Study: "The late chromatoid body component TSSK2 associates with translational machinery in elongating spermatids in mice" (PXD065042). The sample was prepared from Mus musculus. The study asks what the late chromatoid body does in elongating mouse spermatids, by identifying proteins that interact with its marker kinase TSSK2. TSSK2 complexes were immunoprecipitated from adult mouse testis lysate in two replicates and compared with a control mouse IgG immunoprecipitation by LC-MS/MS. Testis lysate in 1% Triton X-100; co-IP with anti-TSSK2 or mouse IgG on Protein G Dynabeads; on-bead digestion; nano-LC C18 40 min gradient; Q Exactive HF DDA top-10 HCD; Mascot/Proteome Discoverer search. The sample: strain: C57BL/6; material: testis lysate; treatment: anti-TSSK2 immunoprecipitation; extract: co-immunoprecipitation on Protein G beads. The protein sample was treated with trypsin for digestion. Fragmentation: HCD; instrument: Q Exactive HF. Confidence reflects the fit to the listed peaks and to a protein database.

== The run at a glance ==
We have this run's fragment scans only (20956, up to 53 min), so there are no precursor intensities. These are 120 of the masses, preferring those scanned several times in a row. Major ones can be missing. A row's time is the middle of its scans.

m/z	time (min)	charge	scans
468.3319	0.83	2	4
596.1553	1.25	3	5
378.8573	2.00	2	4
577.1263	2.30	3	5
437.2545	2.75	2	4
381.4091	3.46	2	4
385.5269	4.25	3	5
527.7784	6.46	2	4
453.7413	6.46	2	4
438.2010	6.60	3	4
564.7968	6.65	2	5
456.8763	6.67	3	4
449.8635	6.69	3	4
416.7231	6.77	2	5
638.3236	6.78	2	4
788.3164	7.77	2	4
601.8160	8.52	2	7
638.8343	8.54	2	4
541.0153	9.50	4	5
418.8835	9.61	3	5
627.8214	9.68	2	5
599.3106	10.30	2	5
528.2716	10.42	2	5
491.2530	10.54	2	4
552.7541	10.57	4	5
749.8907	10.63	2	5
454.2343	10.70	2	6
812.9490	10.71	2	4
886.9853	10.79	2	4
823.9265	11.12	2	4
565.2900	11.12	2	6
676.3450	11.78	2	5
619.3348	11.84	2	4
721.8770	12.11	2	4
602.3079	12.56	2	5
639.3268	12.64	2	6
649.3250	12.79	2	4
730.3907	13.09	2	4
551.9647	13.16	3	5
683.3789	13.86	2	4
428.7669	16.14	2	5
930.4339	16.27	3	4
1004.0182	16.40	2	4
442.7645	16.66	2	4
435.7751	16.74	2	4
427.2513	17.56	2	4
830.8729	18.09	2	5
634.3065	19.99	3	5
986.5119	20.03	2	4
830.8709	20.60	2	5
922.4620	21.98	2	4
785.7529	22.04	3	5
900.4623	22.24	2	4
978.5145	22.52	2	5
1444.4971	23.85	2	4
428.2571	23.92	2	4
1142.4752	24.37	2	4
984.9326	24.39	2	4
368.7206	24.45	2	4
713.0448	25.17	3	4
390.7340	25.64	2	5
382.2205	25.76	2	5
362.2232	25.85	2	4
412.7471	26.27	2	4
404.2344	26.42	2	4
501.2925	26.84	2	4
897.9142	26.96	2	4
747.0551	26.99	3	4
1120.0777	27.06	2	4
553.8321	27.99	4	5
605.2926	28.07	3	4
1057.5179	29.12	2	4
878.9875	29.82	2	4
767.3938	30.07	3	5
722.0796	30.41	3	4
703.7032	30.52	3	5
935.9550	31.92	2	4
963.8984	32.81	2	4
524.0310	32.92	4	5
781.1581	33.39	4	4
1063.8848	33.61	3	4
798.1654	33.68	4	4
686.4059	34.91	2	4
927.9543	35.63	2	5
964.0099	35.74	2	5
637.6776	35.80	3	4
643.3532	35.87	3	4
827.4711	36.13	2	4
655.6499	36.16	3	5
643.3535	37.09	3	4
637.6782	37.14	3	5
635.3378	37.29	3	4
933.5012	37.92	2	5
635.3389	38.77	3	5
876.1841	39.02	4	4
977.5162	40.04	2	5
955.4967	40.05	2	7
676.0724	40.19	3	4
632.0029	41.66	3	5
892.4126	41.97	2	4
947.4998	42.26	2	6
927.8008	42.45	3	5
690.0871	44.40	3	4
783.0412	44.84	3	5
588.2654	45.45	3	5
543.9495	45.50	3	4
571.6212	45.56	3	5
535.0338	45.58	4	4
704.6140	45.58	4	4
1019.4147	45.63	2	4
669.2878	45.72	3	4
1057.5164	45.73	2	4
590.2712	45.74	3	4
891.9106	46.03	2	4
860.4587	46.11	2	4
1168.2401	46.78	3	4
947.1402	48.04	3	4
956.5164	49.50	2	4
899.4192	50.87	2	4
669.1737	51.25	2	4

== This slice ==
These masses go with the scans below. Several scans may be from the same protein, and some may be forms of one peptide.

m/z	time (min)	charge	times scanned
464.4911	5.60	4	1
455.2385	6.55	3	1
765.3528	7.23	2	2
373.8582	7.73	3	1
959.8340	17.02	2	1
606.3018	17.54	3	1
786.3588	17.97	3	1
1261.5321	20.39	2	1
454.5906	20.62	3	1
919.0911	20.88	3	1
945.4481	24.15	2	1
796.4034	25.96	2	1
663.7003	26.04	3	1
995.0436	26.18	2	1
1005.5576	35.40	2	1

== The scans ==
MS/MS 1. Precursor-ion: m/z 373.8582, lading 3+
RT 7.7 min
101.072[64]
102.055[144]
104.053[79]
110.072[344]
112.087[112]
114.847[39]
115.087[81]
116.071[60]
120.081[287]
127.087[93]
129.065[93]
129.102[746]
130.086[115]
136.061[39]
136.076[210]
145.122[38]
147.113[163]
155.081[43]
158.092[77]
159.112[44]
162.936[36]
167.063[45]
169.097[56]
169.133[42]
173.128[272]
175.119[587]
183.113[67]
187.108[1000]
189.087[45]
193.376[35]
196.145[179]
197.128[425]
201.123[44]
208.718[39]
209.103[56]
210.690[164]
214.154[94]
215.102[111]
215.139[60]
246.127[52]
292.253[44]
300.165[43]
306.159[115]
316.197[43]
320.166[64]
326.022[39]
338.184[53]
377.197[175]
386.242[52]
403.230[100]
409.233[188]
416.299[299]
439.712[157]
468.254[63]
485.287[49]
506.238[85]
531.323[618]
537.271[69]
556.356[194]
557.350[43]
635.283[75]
Assignments: a1 at 101.072 | E immonium at 102.055 | M immonium at 104.053 | R-17 immonium at 112.087 | y1-17 at 158.092 | y1 at 175.119 | a2 at 214.154 | y2 at 306.159 | y3 at 377.197 | y7(2+) at 439.712 | b4-17 at 468.254 | b4 at 485.287 | y4 at 506.238 | y5 at 635.283
Peptide call: QISREEAMR
ID confidence: secure
Protein: Tudor-interacting repair regulator protein (Nudt16l1, Q8VHN8)

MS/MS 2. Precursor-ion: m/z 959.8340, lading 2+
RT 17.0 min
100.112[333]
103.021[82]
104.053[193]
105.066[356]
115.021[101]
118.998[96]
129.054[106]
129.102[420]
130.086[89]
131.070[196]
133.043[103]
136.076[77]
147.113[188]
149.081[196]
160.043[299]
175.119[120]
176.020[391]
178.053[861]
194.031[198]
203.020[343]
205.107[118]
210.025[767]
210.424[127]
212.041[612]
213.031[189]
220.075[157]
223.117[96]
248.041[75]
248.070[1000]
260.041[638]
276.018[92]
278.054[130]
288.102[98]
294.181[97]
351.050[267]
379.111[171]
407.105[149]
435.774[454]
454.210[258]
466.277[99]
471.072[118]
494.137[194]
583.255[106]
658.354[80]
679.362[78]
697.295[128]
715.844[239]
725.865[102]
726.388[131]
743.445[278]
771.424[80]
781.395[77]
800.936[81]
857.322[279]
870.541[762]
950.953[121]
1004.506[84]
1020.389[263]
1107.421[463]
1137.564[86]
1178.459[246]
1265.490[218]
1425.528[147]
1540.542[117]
Assignments: M immonium at 104.053 | y1-18 at 129.102 | y1-17 at 130.086 | C(cam) immonium at 133.043 | Y immonium at 136.076 | y1 at 147.113 | a2 at 220.075 | b2 at 248.070 | y2 at 294.181 | b3 at 379.111 | internal-C[+57.0215]MD at 407.105 | y3 at 454.210 | b4 at 494.137 | y4 at 583.255 | y5 at 697.295 | y6 at 857.322 | y7 at 1020.389 | y8 at 1107.421 | y9 at 1178.459 | y10 at 1265.490 | y11 at 1425.528 | y12 at 1540.542
Peptide call: SC[+57.0215]MDC[+57.0215]SASYC[+57.0215]NEC[+57.0215]FK
ID confidence: secure
Protein: E3 ubiquitin-protein ligase Trim36 (Trim36, Q80WG7)

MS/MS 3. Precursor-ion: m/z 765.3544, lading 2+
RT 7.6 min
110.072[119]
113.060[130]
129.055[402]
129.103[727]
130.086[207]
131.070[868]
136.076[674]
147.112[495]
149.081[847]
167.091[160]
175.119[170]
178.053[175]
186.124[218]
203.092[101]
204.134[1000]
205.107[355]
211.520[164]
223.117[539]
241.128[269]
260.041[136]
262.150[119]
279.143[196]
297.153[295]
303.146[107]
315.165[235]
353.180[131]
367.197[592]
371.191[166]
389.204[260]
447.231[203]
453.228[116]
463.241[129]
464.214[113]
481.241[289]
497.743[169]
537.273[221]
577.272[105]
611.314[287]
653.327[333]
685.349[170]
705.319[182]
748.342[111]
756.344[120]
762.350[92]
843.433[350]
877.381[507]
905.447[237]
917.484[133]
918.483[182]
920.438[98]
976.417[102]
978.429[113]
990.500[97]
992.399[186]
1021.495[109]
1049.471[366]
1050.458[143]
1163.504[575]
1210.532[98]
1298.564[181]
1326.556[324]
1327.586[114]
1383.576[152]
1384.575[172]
Assignments: y1-18 at 129.103 | y1-17 at 130.086 | Y immonium at 136.076 | y1 at 147.112 | y2-18 at 186.124 | y2 at 204.134 | b2-17 at 303.146 | y3 at 367.197 | y4-17 at 464.214 | y4 at 481.241 | b4 at 577.272 | y6 at 653.327 | p-18(2+) at 756.344 | b6 at 762.350 | b7 at 877.381 | b8 at 978.429 | b9 at 1049.471 | b10 at 1163.504 | y11 at 1210.532 | b11 at 1326.556 | b12 at 1383.576 | b12 iso1 at 1384.575
Peptide call: YREQANDTANYGK
ID confidence: secure
Protein: Telomerase-binding protein EST1A (Smg6, P61406)

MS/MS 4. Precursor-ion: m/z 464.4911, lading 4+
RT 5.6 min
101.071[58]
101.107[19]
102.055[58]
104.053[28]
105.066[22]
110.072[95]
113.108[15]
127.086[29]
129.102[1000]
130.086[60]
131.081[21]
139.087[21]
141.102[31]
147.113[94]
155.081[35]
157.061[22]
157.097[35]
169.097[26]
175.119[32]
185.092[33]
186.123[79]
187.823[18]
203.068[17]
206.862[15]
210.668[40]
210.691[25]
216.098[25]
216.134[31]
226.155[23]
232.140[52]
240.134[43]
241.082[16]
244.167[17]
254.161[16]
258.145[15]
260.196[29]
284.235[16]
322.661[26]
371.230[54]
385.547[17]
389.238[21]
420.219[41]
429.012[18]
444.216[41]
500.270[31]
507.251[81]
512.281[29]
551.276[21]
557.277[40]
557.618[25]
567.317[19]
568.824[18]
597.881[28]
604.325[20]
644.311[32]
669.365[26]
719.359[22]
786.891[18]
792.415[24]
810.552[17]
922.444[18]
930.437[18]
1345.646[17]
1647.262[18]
Assignments: Q immonium at 101.071 | K immonium at 101.107 | E immonium at 102.055 | H immonium at 110.072 | b2-17 at 169.097 | y1 at 175.119 | b2 at 186.123 | y6(2+) at 322.661 | y4 at 420.219 | y5 at 507.251 | y15(3+) at 557.277 | y6 at 644.311 | y14(2+) at 786.891
Peptide call: GKPSQSQKQELHSGTSR
ID confidence: probable
Protein: Processing of 1, ribonuclease P/MRP family, (S. cerevisiae) (Pop1, Q8K205)

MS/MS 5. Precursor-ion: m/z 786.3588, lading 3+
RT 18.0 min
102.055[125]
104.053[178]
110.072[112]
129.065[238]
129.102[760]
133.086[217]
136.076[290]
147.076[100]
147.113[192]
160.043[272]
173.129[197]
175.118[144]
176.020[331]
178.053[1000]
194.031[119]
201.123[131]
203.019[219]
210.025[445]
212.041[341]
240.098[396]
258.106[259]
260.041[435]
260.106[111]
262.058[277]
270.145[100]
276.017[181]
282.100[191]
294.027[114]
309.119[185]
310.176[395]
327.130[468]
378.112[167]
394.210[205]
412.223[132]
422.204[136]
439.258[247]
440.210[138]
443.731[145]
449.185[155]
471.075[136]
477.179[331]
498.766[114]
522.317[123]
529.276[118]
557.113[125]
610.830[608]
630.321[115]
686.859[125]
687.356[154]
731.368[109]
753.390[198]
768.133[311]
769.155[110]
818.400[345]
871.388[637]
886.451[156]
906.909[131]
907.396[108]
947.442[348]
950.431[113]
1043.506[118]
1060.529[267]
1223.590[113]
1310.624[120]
Assignments: a1 at 102.055 | H immonium at 110.072 | y1-18 at 129.102 | Y immonium at 136.076 | y1 at 147.113 | y2-17 at 201.123 | b2-18 at 240.098 | b2 at 258.106 | b3-18 at 327.130 | b4-18 at 440.210 | y5 at 529.276 | y6 at 630.321 | y7 at 731.368 | y8 at 818.400 | y16(2+) at 871.388 | y17(2+) at 906.909 | y9 at 947.442 | y18(2+) at 950.431 | y10-17 at 1043.506 | y10 at 1060.529 | y11 at 1223.590 | y12 at 1310.624
Peptide call: EQSISAPSSC[+57.0215]SYLESTTSSHAK
ID confidence: secure
Protein: WD repeat-containing protein 62 (Wdr62, Q3U3T8)

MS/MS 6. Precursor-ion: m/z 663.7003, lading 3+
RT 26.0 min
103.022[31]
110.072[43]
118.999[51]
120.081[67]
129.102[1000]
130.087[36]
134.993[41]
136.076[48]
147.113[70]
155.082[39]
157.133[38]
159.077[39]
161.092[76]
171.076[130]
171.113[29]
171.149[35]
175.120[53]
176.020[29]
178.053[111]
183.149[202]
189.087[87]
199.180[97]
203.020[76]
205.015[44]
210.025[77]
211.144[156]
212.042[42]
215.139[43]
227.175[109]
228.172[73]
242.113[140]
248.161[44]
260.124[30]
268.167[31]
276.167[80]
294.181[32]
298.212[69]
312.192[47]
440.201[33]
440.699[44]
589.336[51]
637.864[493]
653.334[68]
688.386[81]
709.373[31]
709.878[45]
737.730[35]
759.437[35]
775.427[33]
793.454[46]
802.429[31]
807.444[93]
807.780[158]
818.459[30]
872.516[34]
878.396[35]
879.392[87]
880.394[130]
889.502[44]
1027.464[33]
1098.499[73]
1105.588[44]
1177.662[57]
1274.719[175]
Assignments: H immonium at 110.072 | a2 at 161.092 | b2-18 at 171.076 | y1 at 175.120 | b2 at 189.087 | b3-18 at 242.113 | b3 at 260.124 | internal-GPL at 268.167 | y2 at 276.167 | internal-PLT-18 at 294.181 | internal-PLT at 312.192 | y10(2+) at 589.336 | y11(2+) at 637.864 | y12(2+) at 688.386 | y6 at 759.437 | y14(2+) at 793.454 | y7 at 872.516 | y10 at 1177.662 | y11 at 1274.719
Peptide call: TSASGPLTPPAHLQLLETR
ID confidence: secure
Protein: WD repeat-containing protein 62 (Wdr62, Q3U3T8)

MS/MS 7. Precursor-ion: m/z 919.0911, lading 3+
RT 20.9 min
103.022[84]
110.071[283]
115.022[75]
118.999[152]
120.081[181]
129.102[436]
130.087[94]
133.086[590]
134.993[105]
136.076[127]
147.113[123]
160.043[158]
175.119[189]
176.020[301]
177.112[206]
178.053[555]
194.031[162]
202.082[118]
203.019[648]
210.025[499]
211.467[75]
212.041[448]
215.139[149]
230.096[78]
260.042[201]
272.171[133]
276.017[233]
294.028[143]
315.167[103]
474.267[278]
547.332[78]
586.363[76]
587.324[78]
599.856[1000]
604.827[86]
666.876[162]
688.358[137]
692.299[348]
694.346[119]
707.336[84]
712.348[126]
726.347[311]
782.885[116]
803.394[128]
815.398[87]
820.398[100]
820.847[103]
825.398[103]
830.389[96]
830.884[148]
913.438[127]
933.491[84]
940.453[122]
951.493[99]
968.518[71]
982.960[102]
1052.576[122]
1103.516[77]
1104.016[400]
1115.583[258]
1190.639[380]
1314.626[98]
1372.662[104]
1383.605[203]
Assignments: H immonium at 110.071 | F immonium at 120.081 | y1 at 175.119 | b2 at 202.082 | b3 at 315.167 | y4 at 474.267 | y6 at 688.358 | y12(2+) at 692.299 | b13-18(2+) at 726.347 | y7 at 803.394 | y14(2+) at 820.847 | y8 at 940.453 | b9-17 at 951.493 | b9 at 968.518 | b10 at 1115.583 | b12 at 1372.662 | y12 at 1383.605
Peptide call: NSLTPRPTTFPC[+57.0215]PGC[+57.0215]EHDVDLGER
ID confidence: probable
Protein: E3 ubiquitin-protein ligase Trim36 (Trim36, Q80WG7)

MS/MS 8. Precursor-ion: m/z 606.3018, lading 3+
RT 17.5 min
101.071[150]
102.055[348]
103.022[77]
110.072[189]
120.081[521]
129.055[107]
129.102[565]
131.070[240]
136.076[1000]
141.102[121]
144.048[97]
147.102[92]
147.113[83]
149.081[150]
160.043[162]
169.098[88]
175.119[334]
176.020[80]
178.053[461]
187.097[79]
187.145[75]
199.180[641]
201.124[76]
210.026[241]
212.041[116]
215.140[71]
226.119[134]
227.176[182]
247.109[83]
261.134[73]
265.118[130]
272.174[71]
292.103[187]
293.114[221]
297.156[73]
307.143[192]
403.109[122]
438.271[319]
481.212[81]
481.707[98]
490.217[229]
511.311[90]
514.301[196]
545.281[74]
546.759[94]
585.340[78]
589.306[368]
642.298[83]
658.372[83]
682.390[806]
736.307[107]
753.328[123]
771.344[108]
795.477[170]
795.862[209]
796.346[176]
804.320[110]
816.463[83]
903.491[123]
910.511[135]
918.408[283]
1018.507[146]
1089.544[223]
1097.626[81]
Assignments: H immonium at 110.072 | F immonium at 120.081 | y1 at 175.119 | a2 at 199.180 | b2 at 227.176 | internal-GDDD at 403.109 | y4 at 511.311 | y10(2+) at 545.281 | y5 at 658.372 | y15(2+) at 795.862 | y8 at 903.491 | y9 at 1018.507 | y10 at 1089.544
Peptide call: LLGDDDVADSSAFHAKR
ID confidence: secure
Protein: WD repeat-containing protein 62 (Wdr62, Q3U3T8)

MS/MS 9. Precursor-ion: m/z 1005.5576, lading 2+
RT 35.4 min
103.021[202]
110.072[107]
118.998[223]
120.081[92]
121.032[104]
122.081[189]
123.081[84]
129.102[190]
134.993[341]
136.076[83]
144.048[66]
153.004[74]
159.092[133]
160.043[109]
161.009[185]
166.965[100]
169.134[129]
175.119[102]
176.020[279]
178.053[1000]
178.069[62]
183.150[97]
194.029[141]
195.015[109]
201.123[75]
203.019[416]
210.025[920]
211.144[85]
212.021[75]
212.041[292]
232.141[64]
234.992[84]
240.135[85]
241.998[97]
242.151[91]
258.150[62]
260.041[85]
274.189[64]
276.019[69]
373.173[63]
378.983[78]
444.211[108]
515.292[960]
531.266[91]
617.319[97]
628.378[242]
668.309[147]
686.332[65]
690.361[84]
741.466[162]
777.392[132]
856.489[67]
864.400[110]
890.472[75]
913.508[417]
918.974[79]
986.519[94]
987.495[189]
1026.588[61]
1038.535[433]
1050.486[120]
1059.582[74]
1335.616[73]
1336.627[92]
Assignments: F immonium at 120.081 | y1 at 175.119 | b4 at 373.173 | b5 at 444.211 | b7 at 686.332
Peptide call: [+42.0106]-STAAALELIGRPQFLQPR
ID confidence: uncertain
Runners-up: PLPENRGRWAGVPHAPVR isolated at M+1 (outside chance)
Protein: Coiled-coil serine rich 2 (Ccser2, A0A286YEB1), if the peptide is right

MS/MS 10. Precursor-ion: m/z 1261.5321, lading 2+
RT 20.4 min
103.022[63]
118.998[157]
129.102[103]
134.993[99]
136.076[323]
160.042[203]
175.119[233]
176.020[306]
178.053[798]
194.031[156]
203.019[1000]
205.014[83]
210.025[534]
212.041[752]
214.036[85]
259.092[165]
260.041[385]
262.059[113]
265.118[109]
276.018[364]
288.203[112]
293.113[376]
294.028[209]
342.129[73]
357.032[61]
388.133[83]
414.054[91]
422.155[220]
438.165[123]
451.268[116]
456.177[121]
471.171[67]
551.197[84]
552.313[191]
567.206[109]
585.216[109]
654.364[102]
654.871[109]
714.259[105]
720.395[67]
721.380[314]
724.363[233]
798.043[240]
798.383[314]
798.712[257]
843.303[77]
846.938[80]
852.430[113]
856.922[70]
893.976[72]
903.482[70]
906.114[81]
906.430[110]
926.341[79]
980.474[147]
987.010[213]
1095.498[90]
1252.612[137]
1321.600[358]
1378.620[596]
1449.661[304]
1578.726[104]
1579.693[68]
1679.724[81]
Assignments: Y immonium at 136.076 | y1 at 175.119 | a2 at 265.118 | y2 at 288.203 | b2 at 293.113 | internal-PED at 342.129 | internal-EEE at 388.133 | internal-YEE at 422.155 | b3-18 at 438.165 | y3 at 451.268 | b3 at 456.177 | internal-YEEE at 551.197 | y4 at 552.313 | b4-18 at 567.206 | b4 at 585.216 | b5 at 714.259 | y6 at 724.363 | b6 at 843.303 | y7 at 852.430 | b7-18 at 926.341 | y8 at 980.474 | y9 at 1095.498 | y11 at 1321.600 | y12 at 1378.620 | y13 at 1449.661
Peptide call: EYYEEETEAGPEDQQGDTYLR
ID confidence: secure
Protein: WD repeat-containing protein 62 (Wdr62, Q3U3T8)

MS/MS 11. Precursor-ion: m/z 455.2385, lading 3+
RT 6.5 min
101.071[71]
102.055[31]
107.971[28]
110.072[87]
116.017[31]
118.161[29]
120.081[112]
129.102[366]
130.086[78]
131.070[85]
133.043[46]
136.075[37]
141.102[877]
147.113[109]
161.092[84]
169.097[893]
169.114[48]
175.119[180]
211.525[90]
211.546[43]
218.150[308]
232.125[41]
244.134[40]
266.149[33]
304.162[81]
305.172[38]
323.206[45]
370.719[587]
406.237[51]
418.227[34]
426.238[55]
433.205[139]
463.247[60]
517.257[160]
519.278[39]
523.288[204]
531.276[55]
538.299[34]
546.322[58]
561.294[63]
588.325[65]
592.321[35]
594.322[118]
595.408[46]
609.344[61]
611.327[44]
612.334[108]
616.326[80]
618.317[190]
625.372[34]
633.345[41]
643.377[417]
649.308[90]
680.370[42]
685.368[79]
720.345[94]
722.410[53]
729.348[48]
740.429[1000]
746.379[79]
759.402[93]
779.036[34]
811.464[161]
Assignments: C(cam) immonium at 133.043 | a2 at 161.092 | y1 at 175.119 | y3(2+) at 232.125 | y3 at 463.247 | b5 at 531.276 | y5 at 649.308 | y6 at 720.345
Peptide call: TSDKVIAADC[+57.0215]KR
ID confidence: probable
Protein: Telomerase-binding protein EST1A (Smg6, P61406)

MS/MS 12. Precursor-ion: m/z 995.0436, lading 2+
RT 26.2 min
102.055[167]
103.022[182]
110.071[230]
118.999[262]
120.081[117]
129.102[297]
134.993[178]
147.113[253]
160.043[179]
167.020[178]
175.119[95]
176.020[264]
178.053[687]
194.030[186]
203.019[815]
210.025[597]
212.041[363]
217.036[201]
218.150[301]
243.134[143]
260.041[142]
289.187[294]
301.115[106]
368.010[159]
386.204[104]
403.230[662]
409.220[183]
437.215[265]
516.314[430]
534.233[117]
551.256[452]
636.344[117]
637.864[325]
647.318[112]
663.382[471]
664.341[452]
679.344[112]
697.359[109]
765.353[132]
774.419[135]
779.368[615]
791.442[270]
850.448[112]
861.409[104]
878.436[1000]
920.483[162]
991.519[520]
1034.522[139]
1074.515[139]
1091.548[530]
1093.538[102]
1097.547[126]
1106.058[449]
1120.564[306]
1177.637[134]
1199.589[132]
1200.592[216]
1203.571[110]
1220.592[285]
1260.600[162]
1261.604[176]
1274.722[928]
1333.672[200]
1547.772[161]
Same neutral mass as scan 6, in a different charge state and at about the same time. Shared peaks include scan 6's y1, y11 and y11(2+).
Assignments: E immonium at 102.055 | H immonium at 110.071 | y1 at 175.119 | y11(2+) at 637.864 | b8-18 at 697.359 | y11 at 1274.722
Peptide call: TSASGPLTPPAHLQLLETR
ID confidence: uncertain
Protein: WD repeat-containing protein 62 (Wdr62, Q3U3T8), if the peptide is right

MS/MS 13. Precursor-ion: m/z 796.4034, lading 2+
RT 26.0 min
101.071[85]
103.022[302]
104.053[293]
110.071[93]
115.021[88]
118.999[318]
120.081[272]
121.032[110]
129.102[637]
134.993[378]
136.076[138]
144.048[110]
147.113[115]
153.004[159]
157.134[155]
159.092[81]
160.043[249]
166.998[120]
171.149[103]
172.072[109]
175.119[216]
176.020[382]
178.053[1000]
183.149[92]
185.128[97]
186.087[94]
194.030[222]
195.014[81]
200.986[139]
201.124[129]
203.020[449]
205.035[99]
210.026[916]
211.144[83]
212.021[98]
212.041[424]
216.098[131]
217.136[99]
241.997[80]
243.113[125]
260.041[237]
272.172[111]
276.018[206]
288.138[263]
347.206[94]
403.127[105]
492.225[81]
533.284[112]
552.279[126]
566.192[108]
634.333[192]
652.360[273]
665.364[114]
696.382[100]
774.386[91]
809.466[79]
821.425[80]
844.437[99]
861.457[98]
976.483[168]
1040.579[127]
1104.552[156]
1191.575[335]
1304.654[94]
Assignments: Q immonium at 101.071 | M immonium at 104.053 | a2 at 129.102 | W immonium at 159.092 | y1 at 175.119 | b3 at 288.138 | y3 at 347.206 | y4 at 533.284 | y5 at 634.333 | y7-17 at 844.437 | y7 at 861.457 | y8 at 976.483 | y9 at 1104.552 | y10 at 1191.575 | y11 at 1304.654
Peptide call: GVMLSQDNITWTAR
ID confidence: secure
Protein: Long-chain-fatty-acid--CoA ligase ACSBG1 (Acsbg1, Q99PU5)

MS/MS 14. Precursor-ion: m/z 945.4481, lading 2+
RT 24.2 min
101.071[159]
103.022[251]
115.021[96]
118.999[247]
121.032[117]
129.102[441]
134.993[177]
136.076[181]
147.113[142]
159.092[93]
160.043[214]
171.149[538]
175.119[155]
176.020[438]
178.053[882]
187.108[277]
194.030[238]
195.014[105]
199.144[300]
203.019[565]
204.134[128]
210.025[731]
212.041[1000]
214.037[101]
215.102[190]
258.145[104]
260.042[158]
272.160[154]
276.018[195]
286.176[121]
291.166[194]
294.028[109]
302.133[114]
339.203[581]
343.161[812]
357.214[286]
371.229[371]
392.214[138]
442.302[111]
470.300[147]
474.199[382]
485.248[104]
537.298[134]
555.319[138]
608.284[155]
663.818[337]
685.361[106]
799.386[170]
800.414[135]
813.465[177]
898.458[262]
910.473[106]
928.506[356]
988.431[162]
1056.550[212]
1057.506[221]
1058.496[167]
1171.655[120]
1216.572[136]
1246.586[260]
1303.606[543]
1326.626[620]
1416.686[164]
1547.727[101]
Assignments: Q immonium at 101.071 | Y immonium at 136.076 | y1 at 175.119 | a2 at 187.108 | b2 at 215.102 | b3 at 343.161 | b4 at 474.199 | y3 at 485.248 | y5 at 685.361 | y6 at 813.465 | y7-18 at 910.473 | y9 at 1056.550 | y10 at 1216.572 | y11 at 1303.606 | y12 at 1416.686 | y13 at 1547.727
Peptide call: DVQMISC[+57.0215]GADKSIYFR
ID confidence: secure
Protein: WD repeat-containing protein 62 (Wdr62, Q3U3T8)

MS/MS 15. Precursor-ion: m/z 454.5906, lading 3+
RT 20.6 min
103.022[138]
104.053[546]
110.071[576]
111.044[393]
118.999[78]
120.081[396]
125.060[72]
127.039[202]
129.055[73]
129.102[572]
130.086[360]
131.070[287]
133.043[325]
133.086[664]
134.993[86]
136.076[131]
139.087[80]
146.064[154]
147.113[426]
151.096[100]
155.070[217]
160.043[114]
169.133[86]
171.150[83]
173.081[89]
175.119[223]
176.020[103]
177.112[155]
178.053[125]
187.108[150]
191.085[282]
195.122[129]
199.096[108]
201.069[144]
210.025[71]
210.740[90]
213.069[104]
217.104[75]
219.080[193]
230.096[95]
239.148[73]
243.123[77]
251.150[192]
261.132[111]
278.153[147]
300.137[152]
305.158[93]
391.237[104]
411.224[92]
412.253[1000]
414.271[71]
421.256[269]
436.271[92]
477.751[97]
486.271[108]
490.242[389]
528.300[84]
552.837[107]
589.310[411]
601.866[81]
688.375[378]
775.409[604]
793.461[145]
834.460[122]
Assignments: M immonium at 104.053 | H immonium at 110.071 | y1-18 at 129.102 | y1-17 at 130.086 | a1 at 133.043 | y1 at 147.113 | a2 at 230.096 | y2 at 278.153 | y3 at 391.237 | b8-17(2+) at 477.751 | b8(2+) at 486.271 | y4 at 528.300 | y9(2+) at 552.837 | b7 at 834.460
Peptide call: C[+57.0215]PPRLPLHLMK
ID confidence: secure
Protein: WD repeat-containing protein 62 (Wdr62, Q3U3T8)

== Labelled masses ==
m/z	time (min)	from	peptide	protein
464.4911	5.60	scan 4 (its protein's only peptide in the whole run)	GKPSQSQKQELHSGTSR	Pop1 (rests on one peptide)
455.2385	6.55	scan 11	TSDKVIAADC[+57.0215]KR	Smg6
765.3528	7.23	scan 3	YREQANDTANYGK	Smg6
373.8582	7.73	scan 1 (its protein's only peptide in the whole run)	QISREEAMR	Nudt16l1 (rests on one peptide)
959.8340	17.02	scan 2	SC[+57.0215]MDC[+57.0215]SASYC[+57.0215]NEC[+57.0215]FK	Trim36
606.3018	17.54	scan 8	LLGDDDVADSSAFHAKR	Wdr62
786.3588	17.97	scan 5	EQSISAPSSC[+57.0215]SYLESTTSSHAK	Wdr62
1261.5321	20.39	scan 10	EYYEEETEAGPEDQQGDTYLR	Wdr62
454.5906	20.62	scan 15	C[+57.0215]PPRLPLHLMK	Wdr62
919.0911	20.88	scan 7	NSLTPRPTTFPC[+57.0215]PGC[+57.0215]EHDVDLGER	Trim36
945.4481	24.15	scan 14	DVQMISC[+57.0215]GADKSIYFR	Wdr62
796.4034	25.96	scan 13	GVMLSQDNITWTAR	Acsbg1
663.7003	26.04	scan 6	TSASGPLTPPAHLQLLETR	Wdr62
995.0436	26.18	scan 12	TSASGPLTPPAHLQLLETR (uncertain)	Wdr62, if the peptide is right
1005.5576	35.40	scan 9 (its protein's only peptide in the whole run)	[+42.0106]-STAAALELIGRPQFLQPR (uncertain)	Ccser2, if the peptide is right (rests on one peptide)

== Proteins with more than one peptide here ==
- Scans 2 and 7: 2 peptides of E3 ubiquitin-protein ligase Trim36 (Trim36, Q80WG7). These scans cover residues 104-127 and 170-184 of its 729 residues.
- Scans 3 and 11: 2 peptides of Telomerase-binding protein EST1A (Smg6, P61406). These scans cover residues 737-749 and 1115-1126 of its 1418 residues.
- Scans 5, 6, 8, 10, 14 and 15: 6 peptides of WD repeat-containing protein 62 (Wdr62, Q3U3T8). These scans cover residues 593-608, 840-856, 979-999, 1132-1142, 1207-1228 and 1357-1375 of its 1523 residues. Scan 12 may belong here too.